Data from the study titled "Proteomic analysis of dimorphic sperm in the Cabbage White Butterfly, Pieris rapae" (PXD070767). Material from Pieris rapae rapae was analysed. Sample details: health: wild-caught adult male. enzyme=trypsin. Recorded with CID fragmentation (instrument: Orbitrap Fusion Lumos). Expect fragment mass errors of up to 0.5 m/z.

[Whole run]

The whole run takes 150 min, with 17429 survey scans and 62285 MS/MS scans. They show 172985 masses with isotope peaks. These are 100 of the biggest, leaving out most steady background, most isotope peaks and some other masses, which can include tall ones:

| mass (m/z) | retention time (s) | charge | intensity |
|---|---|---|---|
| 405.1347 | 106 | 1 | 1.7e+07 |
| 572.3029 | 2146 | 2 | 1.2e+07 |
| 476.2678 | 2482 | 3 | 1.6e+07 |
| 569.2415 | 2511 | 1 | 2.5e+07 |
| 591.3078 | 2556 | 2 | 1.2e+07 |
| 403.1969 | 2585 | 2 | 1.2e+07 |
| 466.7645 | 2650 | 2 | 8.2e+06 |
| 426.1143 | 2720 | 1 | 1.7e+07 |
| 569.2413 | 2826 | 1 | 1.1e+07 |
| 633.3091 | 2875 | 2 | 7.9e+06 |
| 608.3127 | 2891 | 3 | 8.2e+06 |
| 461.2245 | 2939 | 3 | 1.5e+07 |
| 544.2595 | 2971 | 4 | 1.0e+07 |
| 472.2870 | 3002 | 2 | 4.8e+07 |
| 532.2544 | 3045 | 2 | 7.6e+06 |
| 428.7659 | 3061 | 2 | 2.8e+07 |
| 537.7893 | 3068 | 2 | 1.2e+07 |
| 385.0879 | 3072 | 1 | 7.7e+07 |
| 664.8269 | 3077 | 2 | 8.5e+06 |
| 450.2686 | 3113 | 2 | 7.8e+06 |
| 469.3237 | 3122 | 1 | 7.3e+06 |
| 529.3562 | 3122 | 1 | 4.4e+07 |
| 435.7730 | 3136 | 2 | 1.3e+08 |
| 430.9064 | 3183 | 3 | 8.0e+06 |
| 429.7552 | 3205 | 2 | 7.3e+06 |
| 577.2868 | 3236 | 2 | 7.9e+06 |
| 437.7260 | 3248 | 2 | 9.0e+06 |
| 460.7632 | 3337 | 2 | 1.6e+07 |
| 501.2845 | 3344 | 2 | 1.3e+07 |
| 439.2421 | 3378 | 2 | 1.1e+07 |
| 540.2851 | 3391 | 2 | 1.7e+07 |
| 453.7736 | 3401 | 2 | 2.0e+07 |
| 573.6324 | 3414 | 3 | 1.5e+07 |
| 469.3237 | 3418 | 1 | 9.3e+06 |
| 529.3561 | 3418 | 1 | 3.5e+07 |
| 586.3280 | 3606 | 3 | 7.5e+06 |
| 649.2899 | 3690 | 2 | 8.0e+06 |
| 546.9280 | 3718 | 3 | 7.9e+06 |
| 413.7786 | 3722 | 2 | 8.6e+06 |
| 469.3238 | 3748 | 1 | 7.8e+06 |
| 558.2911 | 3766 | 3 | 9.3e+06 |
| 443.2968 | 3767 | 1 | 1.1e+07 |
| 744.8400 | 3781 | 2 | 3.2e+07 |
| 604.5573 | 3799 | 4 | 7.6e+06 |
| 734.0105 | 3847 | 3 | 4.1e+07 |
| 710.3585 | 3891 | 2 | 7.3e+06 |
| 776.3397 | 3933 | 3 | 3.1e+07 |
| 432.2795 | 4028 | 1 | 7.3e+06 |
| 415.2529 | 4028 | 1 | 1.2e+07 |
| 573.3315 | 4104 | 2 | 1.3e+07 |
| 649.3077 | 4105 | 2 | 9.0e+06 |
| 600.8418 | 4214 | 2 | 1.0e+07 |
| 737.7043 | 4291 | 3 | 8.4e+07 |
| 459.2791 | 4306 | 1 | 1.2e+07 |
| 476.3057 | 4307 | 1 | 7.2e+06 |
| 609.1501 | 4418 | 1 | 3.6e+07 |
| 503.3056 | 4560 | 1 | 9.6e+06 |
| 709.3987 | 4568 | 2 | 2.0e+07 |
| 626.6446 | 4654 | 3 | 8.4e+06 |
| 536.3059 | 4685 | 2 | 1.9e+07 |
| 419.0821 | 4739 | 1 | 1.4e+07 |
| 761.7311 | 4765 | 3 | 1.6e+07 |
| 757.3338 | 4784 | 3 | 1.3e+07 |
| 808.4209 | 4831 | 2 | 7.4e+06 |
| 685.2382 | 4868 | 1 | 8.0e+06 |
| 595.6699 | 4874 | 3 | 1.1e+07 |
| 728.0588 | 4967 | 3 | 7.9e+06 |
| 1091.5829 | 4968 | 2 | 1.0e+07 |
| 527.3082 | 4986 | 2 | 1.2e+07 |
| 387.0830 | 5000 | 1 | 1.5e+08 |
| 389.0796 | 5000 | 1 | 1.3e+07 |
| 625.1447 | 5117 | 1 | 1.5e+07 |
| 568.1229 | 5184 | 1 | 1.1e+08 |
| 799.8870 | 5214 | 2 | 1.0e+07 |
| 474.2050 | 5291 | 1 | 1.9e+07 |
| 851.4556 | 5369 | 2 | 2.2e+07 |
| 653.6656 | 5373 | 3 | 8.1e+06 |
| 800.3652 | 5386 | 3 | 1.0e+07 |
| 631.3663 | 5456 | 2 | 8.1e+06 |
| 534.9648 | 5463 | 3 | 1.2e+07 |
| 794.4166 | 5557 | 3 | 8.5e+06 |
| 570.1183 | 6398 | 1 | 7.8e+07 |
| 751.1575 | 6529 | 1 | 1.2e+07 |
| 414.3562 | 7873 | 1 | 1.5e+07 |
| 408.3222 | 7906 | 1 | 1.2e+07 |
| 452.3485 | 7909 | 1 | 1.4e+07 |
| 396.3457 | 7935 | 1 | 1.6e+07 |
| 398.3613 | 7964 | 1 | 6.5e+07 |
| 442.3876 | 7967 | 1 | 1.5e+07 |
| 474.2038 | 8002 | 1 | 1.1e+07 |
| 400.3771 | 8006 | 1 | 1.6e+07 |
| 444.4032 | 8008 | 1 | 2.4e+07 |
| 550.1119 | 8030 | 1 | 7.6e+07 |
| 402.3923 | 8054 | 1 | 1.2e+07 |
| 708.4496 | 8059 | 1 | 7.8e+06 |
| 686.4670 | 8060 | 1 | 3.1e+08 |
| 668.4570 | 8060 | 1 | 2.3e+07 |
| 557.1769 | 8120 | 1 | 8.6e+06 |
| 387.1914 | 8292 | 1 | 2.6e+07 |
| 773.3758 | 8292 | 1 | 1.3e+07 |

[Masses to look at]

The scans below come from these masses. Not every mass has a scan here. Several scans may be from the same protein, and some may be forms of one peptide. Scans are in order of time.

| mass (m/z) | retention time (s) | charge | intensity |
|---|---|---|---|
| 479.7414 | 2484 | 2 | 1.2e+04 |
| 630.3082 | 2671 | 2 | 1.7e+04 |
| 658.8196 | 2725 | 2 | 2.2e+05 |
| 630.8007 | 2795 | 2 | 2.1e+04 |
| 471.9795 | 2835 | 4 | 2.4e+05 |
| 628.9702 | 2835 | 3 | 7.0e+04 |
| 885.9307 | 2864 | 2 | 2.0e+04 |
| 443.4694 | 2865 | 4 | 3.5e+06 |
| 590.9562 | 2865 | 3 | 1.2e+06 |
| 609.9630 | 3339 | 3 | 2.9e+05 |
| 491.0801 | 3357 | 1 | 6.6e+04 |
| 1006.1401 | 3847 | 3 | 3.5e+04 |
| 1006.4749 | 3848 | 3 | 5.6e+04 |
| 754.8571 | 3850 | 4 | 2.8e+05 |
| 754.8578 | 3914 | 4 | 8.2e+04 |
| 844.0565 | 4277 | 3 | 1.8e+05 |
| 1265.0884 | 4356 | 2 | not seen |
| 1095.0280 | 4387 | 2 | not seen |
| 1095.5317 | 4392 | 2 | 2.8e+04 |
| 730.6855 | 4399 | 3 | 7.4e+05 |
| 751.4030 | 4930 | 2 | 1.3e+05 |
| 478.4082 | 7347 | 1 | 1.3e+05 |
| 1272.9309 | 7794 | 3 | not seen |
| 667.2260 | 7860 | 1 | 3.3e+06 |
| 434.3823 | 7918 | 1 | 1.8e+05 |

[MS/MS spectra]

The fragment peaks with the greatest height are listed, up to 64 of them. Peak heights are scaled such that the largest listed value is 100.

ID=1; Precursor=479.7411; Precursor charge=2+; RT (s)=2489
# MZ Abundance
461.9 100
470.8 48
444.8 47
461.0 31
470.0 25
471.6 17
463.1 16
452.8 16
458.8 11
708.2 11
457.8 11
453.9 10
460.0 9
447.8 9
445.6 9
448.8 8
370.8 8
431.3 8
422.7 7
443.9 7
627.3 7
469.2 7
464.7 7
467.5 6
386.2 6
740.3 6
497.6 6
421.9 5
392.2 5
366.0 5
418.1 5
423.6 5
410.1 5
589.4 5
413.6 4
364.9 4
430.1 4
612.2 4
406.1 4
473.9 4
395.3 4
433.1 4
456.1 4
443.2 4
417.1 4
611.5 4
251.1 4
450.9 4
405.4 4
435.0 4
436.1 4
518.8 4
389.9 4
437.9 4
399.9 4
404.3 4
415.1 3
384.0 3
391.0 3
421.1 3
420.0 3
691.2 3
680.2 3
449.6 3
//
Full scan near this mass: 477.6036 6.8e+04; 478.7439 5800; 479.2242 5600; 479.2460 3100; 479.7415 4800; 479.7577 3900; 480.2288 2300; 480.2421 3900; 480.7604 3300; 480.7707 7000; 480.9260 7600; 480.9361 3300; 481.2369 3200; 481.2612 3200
Peak assignments: y4 461.9; y6 +DM 708.2; b2 +HI 251.1; precursor-H2O^2+ 470.8
Proposed sequence: HIDMSISR
Confidence: favoured

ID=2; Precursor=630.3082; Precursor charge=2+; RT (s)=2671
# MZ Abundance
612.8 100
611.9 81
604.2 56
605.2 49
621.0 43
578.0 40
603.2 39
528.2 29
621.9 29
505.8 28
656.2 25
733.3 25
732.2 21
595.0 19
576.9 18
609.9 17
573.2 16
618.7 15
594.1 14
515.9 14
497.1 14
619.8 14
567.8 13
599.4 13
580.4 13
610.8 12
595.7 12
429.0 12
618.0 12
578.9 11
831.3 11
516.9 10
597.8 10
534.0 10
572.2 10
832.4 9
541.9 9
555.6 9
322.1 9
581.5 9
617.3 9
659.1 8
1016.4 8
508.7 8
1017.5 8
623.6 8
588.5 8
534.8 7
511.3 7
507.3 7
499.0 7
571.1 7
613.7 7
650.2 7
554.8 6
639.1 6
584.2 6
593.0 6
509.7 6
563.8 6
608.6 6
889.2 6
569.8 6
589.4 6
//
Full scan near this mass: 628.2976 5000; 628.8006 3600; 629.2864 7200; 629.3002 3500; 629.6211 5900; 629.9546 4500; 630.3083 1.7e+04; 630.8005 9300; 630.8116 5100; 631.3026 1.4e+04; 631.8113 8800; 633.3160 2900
Peak assignments: y2 +FR 322.1; y4 +AN 507.3; y5 +P 604.2; y6 +Q 732.2; y7 +V 831.3; y9 +GQ 1016.4; y9^2+ 508.7; y10^2+ +E 573.2; b4 429.0; b5 +V 528.2; b6 +Q 656.2; b5-NH3 511.3; b6-NH3 639.1; precursor-H2O^2+ 621.0
Proposed sequence: NEGQVQPANFR
Confidence: secure

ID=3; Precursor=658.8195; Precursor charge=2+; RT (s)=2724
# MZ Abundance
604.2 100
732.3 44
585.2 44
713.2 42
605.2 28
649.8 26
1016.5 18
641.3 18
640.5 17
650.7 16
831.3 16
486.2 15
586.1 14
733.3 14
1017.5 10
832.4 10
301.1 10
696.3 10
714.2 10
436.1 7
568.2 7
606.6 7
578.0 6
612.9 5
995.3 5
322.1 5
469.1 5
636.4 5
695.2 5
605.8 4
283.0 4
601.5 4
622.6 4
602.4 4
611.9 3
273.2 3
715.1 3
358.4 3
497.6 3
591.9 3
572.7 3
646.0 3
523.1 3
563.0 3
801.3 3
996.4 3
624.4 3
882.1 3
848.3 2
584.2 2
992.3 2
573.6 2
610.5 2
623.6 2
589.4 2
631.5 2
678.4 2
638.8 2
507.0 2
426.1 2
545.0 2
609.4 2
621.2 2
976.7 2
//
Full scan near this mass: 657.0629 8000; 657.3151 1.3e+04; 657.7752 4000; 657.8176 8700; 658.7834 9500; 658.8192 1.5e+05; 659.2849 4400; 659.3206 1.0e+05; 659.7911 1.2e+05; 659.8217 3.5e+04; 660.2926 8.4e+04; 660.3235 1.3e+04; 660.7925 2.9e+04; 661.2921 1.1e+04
Against scan 2, the neutral mass is about 57.02 Da heavier. Shared peaks include scan 2's y2, y5, y6, y7 and y9. Shifted by that mass: that scan's b4 to 486.2, b5 to 585.2, b6 to 713.2.
Peak assignments: y2 +FR 322.1; y3 +N 436.1; y5 +PA 604.2; y6 +Q 732.3; y7 +V 831.3; y9 +GQ 1016.5; b2 +[Carbamidomethyl]-NE 301.1; b4 +GQ 486.2; b5 +V 585.2; b6 +Q 713.2; b9 +PAN 995.3; b2-H2O 283.0; b4-NH3 469.1; b5-NH3 568.2; b6-H2O 695.2; precursor-H2O^2+ 649.8; b5 isotope 586.1; y5 isotope 605.2; b6 isotope 714.2; y6 isotope 733.3; y7 isotope 832.4; b9 isotope 996.4; y9 isotope 1017.5
Proposed sequence: [Carbamidomethyl]-NEGQVQPANFR
Confidence: favoured

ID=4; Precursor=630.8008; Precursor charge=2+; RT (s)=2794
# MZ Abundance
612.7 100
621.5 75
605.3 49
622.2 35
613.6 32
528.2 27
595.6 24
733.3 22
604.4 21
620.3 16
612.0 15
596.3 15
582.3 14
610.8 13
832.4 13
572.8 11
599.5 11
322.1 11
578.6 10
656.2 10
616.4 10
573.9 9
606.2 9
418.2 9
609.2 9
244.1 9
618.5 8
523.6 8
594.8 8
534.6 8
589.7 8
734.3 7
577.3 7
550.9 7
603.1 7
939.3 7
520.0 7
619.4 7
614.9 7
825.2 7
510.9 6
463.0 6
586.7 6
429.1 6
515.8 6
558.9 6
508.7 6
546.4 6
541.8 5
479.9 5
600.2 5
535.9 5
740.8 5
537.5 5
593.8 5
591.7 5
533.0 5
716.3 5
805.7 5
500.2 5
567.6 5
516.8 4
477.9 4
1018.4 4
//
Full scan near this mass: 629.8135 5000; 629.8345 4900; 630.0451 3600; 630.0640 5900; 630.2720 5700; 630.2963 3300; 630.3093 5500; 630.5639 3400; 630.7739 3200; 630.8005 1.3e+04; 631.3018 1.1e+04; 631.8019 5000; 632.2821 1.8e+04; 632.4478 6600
Against scan 2, this peptide measures about 0.99 Da heavier. The peaks in common include that scan's b4, b5, b6 and y2.
Peak assignments: y2 +FR 322.1; y5 +PAN[Deamidated] 605.3; y6 +Q 733.3; y7 +V 832.4; b2 +NE 244.1; b4 +GQ 429.1; b5 +V 528.2; b6 +Q 656.2; b9 +PAN[Deamidated] 939.3; y6-NH3 716.3; precursor-H2O^2+ 621.5; y5 isotope 606.2; y6 isotope 734.3
Proposed sequence: NEGQVQPAN[Deamidated]FR
Confidence: probable

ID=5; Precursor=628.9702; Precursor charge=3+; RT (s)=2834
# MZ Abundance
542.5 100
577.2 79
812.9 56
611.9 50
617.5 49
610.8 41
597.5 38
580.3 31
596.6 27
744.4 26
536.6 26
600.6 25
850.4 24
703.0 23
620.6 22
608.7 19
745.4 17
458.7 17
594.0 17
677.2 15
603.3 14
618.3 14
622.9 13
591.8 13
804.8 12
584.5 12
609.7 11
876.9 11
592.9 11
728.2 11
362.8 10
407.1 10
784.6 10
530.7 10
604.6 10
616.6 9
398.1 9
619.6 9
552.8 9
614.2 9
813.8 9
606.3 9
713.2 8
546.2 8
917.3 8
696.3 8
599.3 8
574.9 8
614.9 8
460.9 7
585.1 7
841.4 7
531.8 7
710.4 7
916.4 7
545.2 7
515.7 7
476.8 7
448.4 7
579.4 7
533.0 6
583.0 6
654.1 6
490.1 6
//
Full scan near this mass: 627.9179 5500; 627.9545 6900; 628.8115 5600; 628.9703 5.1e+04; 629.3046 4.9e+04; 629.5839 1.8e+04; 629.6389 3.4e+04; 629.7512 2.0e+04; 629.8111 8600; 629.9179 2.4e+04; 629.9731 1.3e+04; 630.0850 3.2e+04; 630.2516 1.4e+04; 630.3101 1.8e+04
Peak assignments: y8 916.4; y8^2+ 458.7; y10^2+ +IQ 579.4; y13^2+ +DSQ 744.4; y15^3+ +IH 580.3; b3 +FIH 398.1; b6 +DSQ 728.2; b7 +I 841.4; b13^2+ 784.6; b15^2+ +GK 876.9; b6-H2O 710.4; y14^3+ or b14^3+ 542.5; y14^2+ or b14^2+ 812.9
Proposed sequence: FIHDSQIQANFEHGKN
Confidence: secure

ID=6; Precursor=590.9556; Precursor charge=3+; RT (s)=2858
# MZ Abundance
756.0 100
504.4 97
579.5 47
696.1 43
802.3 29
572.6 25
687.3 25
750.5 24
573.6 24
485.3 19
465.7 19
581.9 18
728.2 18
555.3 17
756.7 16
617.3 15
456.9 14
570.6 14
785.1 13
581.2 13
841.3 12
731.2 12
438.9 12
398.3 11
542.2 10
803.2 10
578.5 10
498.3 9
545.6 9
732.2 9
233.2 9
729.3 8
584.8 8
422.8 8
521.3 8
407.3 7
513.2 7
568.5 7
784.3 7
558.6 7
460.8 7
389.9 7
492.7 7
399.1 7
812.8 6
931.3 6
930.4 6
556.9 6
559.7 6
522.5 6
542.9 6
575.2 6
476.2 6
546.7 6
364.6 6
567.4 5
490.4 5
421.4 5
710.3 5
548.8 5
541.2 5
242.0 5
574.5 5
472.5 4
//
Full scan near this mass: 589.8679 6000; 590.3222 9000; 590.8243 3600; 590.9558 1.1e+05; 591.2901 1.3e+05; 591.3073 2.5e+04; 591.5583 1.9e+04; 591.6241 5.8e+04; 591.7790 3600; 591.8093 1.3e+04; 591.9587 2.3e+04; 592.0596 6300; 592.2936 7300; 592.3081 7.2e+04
Compared with scan 5, this peptide measures about 114.04 Da lighter. Shared peaks include that scan's b6 and b7. Shifted by that mass, divided by the ion's charge: that scan's y8 to 802.3 (y7 here), y13^2+ to 687.3 (y12^2+ here).
Peak assignments: y5 617.3; y6 +N 731.2; y7 +A 802.3; y8 +Q 930.4; y8^2+ 465.7; y12^2+ 687.3; y13^2+ +H 756.0; y13^3+ 504.4; b4 513.2; b6 +SQ 728.2; b6^2+ 364.6; b7 +I 841.3; b8^2+ +Q 485.3; b6-H2O 710.3; a2 233.2; b14^3+ or y14^3+ 542.2; b6 isotope 729.3; y7 isotope 803.2
Proposed sequence: FIHDSQIQANFEHGK
Confidence: secure

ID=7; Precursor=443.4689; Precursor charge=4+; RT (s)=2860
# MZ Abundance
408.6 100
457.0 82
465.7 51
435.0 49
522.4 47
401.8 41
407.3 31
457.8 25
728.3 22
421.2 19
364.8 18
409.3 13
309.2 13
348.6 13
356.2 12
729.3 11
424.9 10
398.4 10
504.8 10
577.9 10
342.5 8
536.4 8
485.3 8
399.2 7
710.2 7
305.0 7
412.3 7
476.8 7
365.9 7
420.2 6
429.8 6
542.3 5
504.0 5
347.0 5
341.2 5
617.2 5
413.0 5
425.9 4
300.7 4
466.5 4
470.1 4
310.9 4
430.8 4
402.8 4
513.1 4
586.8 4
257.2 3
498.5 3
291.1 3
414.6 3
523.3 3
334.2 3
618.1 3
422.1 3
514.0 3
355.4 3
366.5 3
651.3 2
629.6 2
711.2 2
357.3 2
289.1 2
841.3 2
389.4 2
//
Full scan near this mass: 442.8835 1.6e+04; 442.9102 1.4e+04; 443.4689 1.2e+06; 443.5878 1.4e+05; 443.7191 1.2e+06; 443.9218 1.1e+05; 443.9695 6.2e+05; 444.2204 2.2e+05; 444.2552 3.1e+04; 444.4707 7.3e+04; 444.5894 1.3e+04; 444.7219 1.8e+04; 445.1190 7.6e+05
The same neutral mass as scan 6, in a different charge state and at about the same time. Shared peaks include scan 6's b6, b6^2+, b7, y5 and y8^2+.
Peak assignments: y3 +HGK 341.2; y5 +FE 617.2; y5^2+ 309.2; y7^2+ +AN 401.8; y8^2+ +Q 465.7; y9^2+ +I 522.4; y9^3+ 348.6; b3 +FIH 398.4; b6 +DSQ 728.3; b6^2+ 364.8; b7 +I 841.3; b7^2+ 421.2; b10^2+ +QAN 577.9; b6 isotope 729.3
Proposed sequence: FIHDSQIQANFEHGK
Confidence: secure

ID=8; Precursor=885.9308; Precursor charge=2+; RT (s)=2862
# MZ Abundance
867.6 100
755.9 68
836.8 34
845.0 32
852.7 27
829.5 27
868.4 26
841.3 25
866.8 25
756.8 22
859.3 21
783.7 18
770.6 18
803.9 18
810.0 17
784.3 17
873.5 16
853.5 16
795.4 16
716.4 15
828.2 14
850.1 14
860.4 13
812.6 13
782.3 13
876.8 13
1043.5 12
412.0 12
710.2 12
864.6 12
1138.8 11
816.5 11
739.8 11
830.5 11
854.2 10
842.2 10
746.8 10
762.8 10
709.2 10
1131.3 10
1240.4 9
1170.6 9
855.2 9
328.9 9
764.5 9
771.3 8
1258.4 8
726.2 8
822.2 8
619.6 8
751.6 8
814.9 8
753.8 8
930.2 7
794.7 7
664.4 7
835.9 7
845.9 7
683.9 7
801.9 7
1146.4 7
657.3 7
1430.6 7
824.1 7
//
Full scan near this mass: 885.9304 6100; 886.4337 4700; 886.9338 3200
Peak assignments: y9 1043.5; y11 +SQ 1258.4; y13^2+ +HD 755.9; y14^2+ +I 812.6; b7 841.3; b12 1430.6; b6-H2O 710.2; y7-H2O or b13^2+ 784.3; precursor-H2O^2+ 876.8; b7 isotope 842.2
Proposed sequence: FIHDSQIQANFEHGK
Confidence: secure

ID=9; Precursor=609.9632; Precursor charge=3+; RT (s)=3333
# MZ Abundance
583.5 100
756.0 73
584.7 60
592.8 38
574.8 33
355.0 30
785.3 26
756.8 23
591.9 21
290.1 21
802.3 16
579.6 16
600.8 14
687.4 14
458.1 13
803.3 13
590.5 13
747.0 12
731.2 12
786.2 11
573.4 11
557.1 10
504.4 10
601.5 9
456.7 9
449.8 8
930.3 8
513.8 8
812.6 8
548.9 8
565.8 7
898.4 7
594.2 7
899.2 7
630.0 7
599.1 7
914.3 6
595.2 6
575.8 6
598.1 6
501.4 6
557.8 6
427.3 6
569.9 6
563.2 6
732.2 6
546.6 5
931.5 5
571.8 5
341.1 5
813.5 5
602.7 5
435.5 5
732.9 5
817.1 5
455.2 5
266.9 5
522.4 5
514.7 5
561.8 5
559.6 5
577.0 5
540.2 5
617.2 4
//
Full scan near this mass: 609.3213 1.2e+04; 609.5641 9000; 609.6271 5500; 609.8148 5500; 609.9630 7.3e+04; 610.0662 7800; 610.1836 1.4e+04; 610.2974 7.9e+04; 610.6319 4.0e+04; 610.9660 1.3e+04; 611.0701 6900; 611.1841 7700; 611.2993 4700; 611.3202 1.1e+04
Against scan 7, this peptide measures about 57.02 Da heavier. Recurring here: that scan's y3, y5 and y9^2+. Moved by the same mass, divided by the ion's charge: scan 7's b3 to 455.2, b6 to 785.3, b7 to 898.4, b7^2+ to 449.8.
Peak assignments: y3 +HGK 341.1; y5 +FE 617.2; y6 +N 731.2; y7 +A 802.3; y8 +Q 930.3; y9^2+ +I 522.4; y12^2+ +DSQ 687.4; y13^2+ +H 756.0; b3 +[Carbamidomethyl]-FIH 455.2; b6 +DSQ 785.3; b7 +I 898.4; b7^2+ 449.8; b8^2+ +Q 513.8; y8-H2O^2+ 456.7; a2 290.1; y14^2+ or b13^2+ 812.6; y6 isotope 732.2; b6 isotope 786.2
Proposed sequence: [Carbamidomethyl]-FIHDSQIQANFEHGK
Confidence: favoured

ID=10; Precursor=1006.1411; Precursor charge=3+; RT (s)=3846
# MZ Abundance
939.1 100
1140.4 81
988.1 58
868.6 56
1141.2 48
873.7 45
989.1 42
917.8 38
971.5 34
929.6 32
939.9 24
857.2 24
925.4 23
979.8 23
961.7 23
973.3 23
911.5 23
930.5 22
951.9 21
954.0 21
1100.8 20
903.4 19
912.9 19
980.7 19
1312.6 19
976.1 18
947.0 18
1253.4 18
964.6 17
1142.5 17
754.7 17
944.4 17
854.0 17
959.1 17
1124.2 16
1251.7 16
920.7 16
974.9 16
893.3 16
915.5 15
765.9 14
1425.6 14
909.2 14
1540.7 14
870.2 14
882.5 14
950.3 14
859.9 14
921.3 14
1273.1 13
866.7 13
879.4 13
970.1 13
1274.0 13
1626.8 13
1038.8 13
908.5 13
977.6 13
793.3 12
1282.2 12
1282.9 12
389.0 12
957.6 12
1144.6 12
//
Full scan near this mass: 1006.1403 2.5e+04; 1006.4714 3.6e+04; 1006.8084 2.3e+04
Peak assignments: y9 857.2; y12 +PAD 1140.4; y13 +L 1253.4; y18^2+ 909.2; y27^3+ 929.6; b12 1312.6; b13 +L 1425.6; b15 +NS 1626.8; b16^2+ +H 882.5; b17^2+ +L 939.1; b21^2+ 1124.2; b25^2+ 1282.2; b25-H2O^2+ 1273.1; y12 isotope 1141.2
Proposed sequence: TETRDGAPEEIILNSHLPADSSGGDGSYK
Confidence: probable

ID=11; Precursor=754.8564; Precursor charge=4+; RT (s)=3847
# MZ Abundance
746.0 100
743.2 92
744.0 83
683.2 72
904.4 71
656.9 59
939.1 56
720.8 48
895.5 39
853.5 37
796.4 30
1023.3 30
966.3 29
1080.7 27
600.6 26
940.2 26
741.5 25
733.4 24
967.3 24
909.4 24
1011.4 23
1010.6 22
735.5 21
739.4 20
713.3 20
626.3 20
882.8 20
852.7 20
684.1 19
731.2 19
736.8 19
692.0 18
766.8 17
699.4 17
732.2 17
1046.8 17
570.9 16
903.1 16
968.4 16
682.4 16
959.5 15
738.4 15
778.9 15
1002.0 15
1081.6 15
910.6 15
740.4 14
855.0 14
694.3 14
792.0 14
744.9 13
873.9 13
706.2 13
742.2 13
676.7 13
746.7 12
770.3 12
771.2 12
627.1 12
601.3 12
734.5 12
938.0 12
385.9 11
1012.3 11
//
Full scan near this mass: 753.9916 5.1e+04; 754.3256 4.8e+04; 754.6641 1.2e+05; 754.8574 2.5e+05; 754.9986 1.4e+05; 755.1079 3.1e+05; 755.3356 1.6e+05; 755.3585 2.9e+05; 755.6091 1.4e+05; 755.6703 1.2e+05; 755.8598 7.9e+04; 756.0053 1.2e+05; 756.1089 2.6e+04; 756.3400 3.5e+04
Peak assignments: y6 626.3; y7 +G 683.2; y8 +S 770.3; y12^2+ 570.9; y15^2+ +SHL 739.4; y16^2+ +N 796.4; y18^2+ +IL 909.4; y19^2+ +I 966.3; b7 731.2; b12^2+ 656.9; b17^2+ 939.1; b19^2+ +PA 1023.3; b20^2+ +D 1080.7; b20^3+ 720.8; b7-H2O or b13^2+ 713.3; y7 isotope 684.1
Proposed sequence: TETRDGAPEEIILNSHLPADSSGGDGSYK
Confidence: secure

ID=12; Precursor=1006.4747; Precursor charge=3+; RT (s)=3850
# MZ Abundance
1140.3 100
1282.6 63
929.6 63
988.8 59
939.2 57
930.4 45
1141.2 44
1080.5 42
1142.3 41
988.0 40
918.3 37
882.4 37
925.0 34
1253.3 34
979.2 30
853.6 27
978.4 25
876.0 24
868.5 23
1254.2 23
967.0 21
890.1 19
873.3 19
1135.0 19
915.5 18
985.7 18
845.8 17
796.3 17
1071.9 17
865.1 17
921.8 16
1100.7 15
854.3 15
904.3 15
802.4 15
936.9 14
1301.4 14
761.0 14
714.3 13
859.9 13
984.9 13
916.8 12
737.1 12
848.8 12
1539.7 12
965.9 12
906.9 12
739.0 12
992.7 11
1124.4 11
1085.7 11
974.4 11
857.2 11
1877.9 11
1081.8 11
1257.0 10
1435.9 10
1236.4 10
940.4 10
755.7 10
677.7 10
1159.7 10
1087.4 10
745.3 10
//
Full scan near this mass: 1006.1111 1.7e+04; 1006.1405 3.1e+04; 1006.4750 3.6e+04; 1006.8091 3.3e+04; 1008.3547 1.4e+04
Peak assignments: y9 857.2; y12 +PAD 1140.3; y13 +L 1253.3; y16^2+ +NSH 796.3; y19^2+ +IIL 965.9; y27^3+ 929.6; b14 1539.7; b16^2+ +SH 882.4; b17^2+ +L 939.2; b18^2+ +P 988.0; b20^2+ +AD 1080.5; b21^2+ +S 1124.4; b28^2+ 1435.9; b7-NH3 714.3; y12 isotope 1141.2; y13 isotope 1254.2
Proposed sequence: TETRDGAPEEIILNSHLPADSSGGDGSYK isolated at M+1
Confidence: probable

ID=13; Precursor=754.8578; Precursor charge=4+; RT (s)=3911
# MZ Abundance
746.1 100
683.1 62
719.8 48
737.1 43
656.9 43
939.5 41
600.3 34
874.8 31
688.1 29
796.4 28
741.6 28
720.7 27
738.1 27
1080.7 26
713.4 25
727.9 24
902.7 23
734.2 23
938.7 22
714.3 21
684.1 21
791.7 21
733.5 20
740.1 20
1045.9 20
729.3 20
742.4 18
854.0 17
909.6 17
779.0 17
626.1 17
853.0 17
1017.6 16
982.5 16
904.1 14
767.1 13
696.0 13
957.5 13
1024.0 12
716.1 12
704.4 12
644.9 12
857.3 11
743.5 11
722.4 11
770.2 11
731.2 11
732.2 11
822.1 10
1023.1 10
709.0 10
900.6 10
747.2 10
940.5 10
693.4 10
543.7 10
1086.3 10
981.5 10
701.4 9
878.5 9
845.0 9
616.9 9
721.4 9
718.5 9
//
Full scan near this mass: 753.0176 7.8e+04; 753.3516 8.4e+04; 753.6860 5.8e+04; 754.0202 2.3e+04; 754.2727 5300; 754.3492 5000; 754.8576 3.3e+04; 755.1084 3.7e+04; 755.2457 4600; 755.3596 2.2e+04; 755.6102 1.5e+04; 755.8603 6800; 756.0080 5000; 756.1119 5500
The same precursor as scan 11. Recurring here: scan 11's b7, b12^2+, b19^2+, b20^2+, y7, y8, y16^2+ and y18^2+.
Peak assignments: y7 683.1; y8 +S 770.2; y9 +S 857.3; y14^2+ 696.0; y16^2+ +NS 796.4; y17^2+ +L 853.0; y18^2+ +I 909.6; b7 731.2; b9 +PE 957.5; b11^2+ +EI 600.3; b12^2+ +I 656.9; b19^2+ 1023.1; b20^2+ +D 1080.7; b17^2+ or b9-H2O 939.5; y7 isotope 684.1
Proposed sequence: TETRDGAPEEIILNSHLPADSSGGDGSYK
Confidence: secure

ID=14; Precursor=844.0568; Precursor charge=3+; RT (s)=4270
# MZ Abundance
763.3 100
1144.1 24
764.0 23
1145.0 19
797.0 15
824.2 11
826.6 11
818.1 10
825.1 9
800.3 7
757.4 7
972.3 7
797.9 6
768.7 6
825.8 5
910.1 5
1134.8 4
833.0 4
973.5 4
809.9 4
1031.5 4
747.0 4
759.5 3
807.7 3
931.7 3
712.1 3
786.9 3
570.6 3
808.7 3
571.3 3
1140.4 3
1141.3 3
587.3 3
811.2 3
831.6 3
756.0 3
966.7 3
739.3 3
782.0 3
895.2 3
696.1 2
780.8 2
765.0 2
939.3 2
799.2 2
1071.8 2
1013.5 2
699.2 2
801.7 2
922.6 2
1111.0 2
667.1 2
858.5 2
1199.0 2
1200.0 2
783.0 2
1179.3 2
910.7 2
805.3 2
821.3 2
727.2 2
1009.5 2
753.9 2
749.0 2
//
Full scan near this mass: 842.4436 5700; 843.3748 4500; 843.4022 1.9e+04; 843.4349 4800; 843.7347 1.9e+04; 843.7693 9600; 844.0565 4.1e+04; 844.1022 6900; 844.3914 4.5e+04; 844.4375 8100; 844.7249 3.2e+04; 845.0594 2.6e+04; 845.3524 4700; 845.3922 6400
Peak assignments: y10 972.3; y15^2+ 739.3; y16^2+ +N[Deamidated] 797.0; y22^2+ 1144.1; y22^3+ 763.3; b7 712.1
Proposed sequence: DGAPEEIILN[Deamidated]SHLPADSSGGDGSYK
Confidence: favoured

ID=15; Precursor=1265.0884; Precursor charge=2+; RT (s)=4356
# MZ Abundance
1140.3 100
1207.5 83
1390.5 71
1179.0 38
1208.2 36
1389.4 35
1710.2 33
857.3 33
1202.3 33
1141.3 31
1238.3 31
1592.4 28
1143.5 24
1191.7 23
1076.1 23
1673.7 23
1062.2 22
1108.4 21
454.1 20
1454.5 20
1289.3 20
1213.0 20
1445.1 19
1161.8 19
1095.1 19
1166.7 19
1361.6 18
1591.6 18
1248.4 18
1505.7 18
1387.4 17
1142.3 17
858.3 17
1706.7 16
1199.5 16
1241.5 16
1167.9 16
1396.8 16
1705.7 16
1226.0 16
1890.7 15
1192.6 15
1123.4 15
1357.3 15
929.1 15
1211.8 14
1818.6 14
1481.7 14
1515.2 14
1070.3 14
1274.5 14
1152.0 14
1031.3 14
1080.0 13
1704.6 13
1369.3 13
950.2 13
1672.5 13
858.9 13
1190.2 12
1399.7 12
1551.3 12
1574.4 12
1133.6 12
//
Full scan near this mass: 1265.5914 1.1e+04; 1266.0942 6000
Peak assignments: y4 454.1; y9 857.3; y12 +PAD 1140.3; y14 +HL 1390.5; y16 +NS 1591.6; y17 +L 1704.6; y21^2+ 1095.1; y22^2+ +P 1143.5; y23^2+ +A 1179.0; y24^2+ +G 1207.5; y12-NH3 1123.4; a13 1361.6; y9 isotope 858.3; y12 isotope 1141.3; y17 isotope 1705.7
Proposed sequence: DGAPEEIILNSHLPADSSGGDGSYK
Confidence: probable

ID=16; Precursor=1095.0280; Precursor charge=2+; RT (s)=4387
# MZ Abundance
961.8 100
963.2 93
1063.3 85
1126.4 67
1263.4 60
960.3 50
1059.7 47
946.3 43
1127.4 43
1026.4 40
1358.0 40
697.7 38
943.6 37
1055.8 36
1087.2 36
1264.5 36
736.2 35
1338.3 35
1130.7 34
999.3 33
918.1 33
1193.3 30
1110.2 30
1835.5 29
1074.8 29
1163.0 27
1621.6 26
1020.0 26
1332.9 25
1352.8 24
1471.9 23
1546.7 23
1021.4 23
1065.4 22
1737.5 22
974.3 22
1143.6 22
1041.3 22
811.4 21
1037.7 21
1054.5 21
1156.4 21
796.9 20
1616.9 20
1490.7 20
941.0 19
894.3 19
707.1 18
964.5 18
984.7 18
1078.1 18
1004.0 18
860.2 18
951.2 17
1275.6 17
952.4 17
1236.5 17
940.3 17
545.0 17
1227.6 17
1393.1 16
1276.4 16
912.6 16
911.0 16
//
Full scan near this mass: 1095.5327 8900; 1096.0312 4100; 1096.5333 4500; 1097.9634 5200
Peak assignments: y6 736.2; y8 +NL 963.2; y9 +Y 1126.4; y10 +H 1263.4; y12 +NL 1490.7; y13 +M 1621.6; y13^2+ 811.4; y18^2+ 1059.7; b10 1063.3; y16^2+ or y8-NH3 946.3; y9 isotope 1127.4; y10 isotope 1264.5
Proposed sequence: ANIGPDMNLHYNLNGIYNR
Confidence: secure

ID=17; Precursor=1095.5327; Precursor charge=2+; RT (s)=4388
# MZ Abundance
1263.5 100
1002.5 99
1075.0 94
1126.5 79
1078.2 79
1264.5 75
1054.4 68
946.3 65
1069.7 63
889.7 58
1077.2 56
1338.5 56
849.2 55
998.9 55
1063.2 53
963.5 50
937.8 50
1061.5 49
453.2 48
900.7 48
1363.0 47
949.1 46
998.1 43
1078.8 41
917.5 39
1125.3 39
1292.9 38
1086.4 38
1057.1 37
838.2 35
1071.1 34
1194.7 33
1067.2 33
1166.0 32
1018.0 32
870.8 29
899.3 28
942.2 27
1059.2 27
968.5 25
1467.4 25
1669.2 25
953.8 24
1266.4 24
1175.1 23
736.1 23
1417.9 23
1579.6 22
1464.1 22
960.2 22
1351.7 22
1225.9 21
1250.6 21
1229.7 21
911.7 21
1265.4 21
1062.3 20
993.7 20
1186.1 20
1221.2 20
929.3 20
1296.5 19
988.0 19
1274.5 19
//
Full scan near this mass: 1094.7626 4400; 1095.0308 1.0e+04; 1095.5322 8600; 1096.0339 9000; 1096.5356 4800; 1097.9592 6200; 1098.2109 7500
Peak assignments: y7 849.2; y8 +N 963.5; y9 +Y 1126.5; y10 +H 1263.5; y15^2+ 917.5; y17^2+ +IG 1002.5; b5 453.2; y10 isotope 1264.5
Proposed sequence: ANIGPDMNLHYNLNGIYNR isolated at M+1
Confidence: secure

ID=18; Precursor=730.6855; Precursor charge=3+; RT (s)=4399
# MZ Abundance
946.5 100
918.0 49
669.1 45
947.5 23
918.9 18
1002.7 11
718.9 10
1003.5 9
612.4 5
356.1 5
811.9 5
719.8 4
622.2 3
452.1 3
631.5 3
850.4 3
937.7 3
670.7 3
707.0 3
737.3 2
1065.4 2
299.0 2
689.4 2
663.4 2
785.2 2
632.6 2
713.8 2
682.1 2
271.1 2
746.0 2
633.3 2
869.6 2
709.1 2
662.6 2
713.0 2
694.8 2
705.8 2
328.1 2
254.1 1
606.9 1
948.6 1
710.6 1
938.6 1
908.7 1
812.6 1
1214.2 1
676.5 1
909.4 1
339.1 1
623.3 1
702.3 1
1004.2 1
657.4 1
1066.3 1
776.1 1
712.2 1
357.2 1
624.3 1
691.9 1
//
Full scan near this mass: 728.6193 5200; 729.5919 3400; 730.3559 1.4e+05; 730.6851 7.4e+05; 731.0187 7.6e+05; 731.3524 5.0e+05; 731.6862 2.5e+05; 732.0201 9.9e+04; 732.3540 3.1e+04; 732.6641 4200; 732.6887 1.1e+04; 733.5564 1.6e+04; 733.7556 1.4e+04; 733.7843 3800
Peak assignments: y3 +YNR 452.1; y5 +GI 622.2; y6 +N[Deamidated] 737.3; y7 +L 850.4; y11^2+ 689.4; y13^2+ +MN 811.9; y15^2+ +PD 918.0; y15^3+ 612.4; y16^2+ +G 946.5; y17^2+ +I 1002.7; y17^3+ 669.1; y18^3+ +N 707.0; b3 +ANI 299.0; b4 +G 356.1; b12^2+ 670.7; b4 isotope 357.2; y5 isotope 623.3
Proposed sequence: ANIGPDMNLHYNLN[Deamidated]GIYNR
Confidence: probable

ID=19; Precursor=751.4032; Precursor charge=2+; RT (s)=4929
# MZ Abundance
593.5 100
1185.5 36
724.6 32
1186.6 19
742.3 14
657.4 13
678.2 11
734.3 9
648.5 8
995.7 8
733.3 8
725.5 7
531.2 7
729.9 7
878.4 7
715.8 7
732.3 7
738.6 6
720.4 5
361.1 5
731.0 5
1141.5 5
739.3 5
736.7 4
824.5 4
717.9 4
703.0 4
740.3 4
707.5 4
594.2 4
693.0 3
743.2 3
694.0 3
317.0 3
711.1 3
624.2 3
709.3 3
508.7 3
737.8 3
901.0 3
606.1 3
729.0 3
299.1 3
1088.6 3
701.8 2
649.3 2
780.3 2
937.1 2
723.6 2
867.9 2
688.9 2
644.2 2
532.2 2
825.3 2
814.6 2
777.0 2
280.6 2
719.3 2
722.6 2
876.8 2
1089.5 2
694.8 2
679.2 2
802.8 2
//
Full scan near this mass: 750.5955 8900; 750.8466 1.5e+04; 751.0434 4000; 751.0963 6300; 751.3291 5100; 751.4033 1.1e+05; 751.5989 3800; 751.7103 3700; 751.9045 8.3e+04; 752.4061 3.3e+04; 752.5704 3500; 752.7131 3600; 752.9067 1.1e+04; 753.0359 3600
Peak assignments: y3 +EGR 361.1; y5 +GI 531.2; y6 +F 678.2; y8 +SI 878.4; y10 +PI 1088.6; y11 +P 1185.5; y11^2+ 593.5; y12^2+ +Q 657.4; b3 +STQ 317.0; b6 +PPI 624.2; b8 +SI 824.5; b11 +FGI 1141.5; y12-H2O^2+ 648.5; b3-H2O 299.1; b6-H2O 606.1; precursor-H2O^2+ 742.3; y5 isotope 532.2; y6 isotope 679.2; b8 isotope 825.3; y10 isotope 1089.5; y11 isotope 1186.6
Proposed sequence: STQPPISIFGIEGR
Confidence: secure

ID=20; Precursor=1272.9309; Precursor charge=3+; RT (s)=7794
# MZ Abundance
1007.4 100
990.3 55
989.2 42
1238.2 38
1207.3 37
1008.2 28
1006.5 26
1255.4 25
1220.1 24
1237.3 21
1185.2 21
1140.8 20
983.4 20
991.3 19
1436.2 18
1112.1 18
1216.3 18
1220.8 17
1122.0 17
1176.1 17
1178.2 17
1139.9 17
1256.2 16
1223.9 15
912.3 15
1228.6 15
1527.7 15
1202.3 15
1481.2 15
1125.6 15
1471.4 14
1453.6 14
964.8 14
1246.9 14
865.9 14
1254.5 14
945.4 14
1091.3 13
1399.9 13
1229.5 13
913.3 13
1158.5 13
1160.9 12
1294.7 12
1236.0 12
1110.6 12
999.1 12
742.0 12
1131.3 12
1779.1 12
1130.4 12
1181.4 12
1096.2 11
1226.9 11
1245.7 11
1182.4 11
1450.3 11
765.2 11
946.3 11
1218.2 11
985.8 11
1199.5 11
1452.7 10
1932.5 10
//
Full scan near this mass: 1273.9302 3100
Peak assignments: y6 765.2; y7 +F 912.3; y8 +A 983.4; y10 +AA 1125.6; y11 +E 1254.5; y18^2+ 1007.4; y22^2+ 1207.3; b23^2+ 1238.2; y13-NH3 1453.6; b28^2+ or y13-H2O 1452.7
Proposed sequence: IEDGNNFGVSIQEDTLAEVQSVESEAAAFFDQISR isolated at M+1
Confidence: favoured
Next best: IEDGNNFGVSIQEDTLAEVQ[Deamidated]SVESEAAAFFDQISR, outside chance
A deamidated peptide is hard to tell from a heavier isotope of the unmodified one.

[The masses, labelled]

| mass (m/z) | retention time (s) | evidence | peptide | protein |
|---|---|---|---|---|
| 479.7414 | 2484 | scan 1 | HIDMSISR (uncertain) | Oligomycin sensitivity conferral protein (A0A9P0XF56), if the peptide is right |
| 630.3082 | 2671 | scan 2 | NEGQVQPANFR | Uncharacterized protein (A0A220K8I7) |
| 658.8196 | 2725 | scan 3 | [Carbamidomethyl]-NEGQVQPANFR (uncertain) | Uncharacterized protein (A0A220K8I7), if the peptide is right |
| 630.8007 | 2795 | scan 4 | NEGQVQPAN[Deamidated]FR | Uncharacterized protein (A0A220K8I7) |
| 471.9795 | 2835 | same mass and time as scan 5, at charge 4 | FIHDSQIQANFEHGKN | Uncharacterized protein (A0A220K8I7) |
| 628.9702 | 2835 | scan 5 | FIHDSQIQANFEHGKN | Uncharacterized protein (A0A220K8I7) |
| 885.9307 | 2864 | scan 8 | FIHDSQIQANFEHGK | Uncharacterized protein (A0A220K8I7) |
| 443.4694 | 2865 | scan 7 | FIHDSQIQANFEHGK | Uncharacterized protein (A0A220K8I7) |
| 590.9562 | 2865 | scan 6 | FIHDSQIQANFEHGK | Uncharacterized protein (A0A220K8I7) |
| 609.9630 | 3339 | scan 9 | [Carbamidomethyl]-FIHDSQIQANFEHGK (uncertain) | Uncharacterized protein (A0A220K8I7), if the peptide is right |
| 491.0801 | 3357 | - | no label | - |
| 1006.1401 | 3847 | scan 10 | TETRDGAPEEIILNSHLPADSSGGDGSYK | Uncharacterized protein (A0A220K8I7) |
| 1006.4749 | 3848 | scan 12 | TETRDGAPEEIILNSHLPADSSGGDGSYK isolated at M+1 | Uncharacterized protein (A0A220K8I7) |
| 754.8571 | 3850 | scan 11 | TETRDGAPEEIILNSHLPADSSGGDGSYK | Uncharacterized protein (A0A220K8I7) |
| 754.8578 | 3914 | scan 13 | TETRDGAPEEIILNSHLPADSSGGDGSYK | Uncharacterized protein (A0A220K8I7) |
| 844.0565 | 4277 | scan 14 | DGAPEEIILN[Deamidated]SHLPADSSGGDGSYK (uncertain) | Uncharacterized protein (A0A220K8I7), if the peptide is right |
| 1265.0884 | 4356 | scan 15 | DGAPEEIILNSHLPADSSGGDGSYK | Uncharacterized protein (A0A220K8I7) |
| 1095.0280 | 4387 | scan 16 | ANIGPDMNLHYNLNGIYNR | Uncharacterized protein (A0A220K8I7) |
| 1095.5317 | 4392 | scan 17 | ANIGPDMNLHYNLNGIYNR isolated at M+1 | Uncharacterized protein (A0A220K8I7) |
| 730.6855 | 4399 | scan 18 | ANIGPDMNLHYNLN[Deamidated]GIYNR | Uncharacterized protein (A0A220K8I7) |
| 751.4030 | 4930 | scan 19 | STQPPISIFGIEGR | Oligomycin sensitivity conferral protein (A0A9P0XF56) |
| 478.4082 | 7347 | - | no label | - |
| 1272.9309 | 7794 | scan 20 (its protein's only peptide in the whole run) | IEDGNNFGVSIQEDTLAEVQSVESEAAAFFDQISR isolated at M+1 (uncertain) | Proteasome activator complex subunit 3 (A0A9P0TF18) (rests on one peptide) |
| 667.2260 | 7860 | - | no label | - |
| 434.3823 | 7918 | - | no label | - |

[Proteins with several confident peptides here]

- Scans 2, 4, 5, 6, 7, 8, 10, 11, 12, 13, 15, 16, 17 and 18: 6 peptides of Uncharacterized protein (A0A220K8I7, Pieris rapae). These scans cover residues 339-357 and 370-425 of its 427 residues. Scans 3, 9 and 14 may belong here too.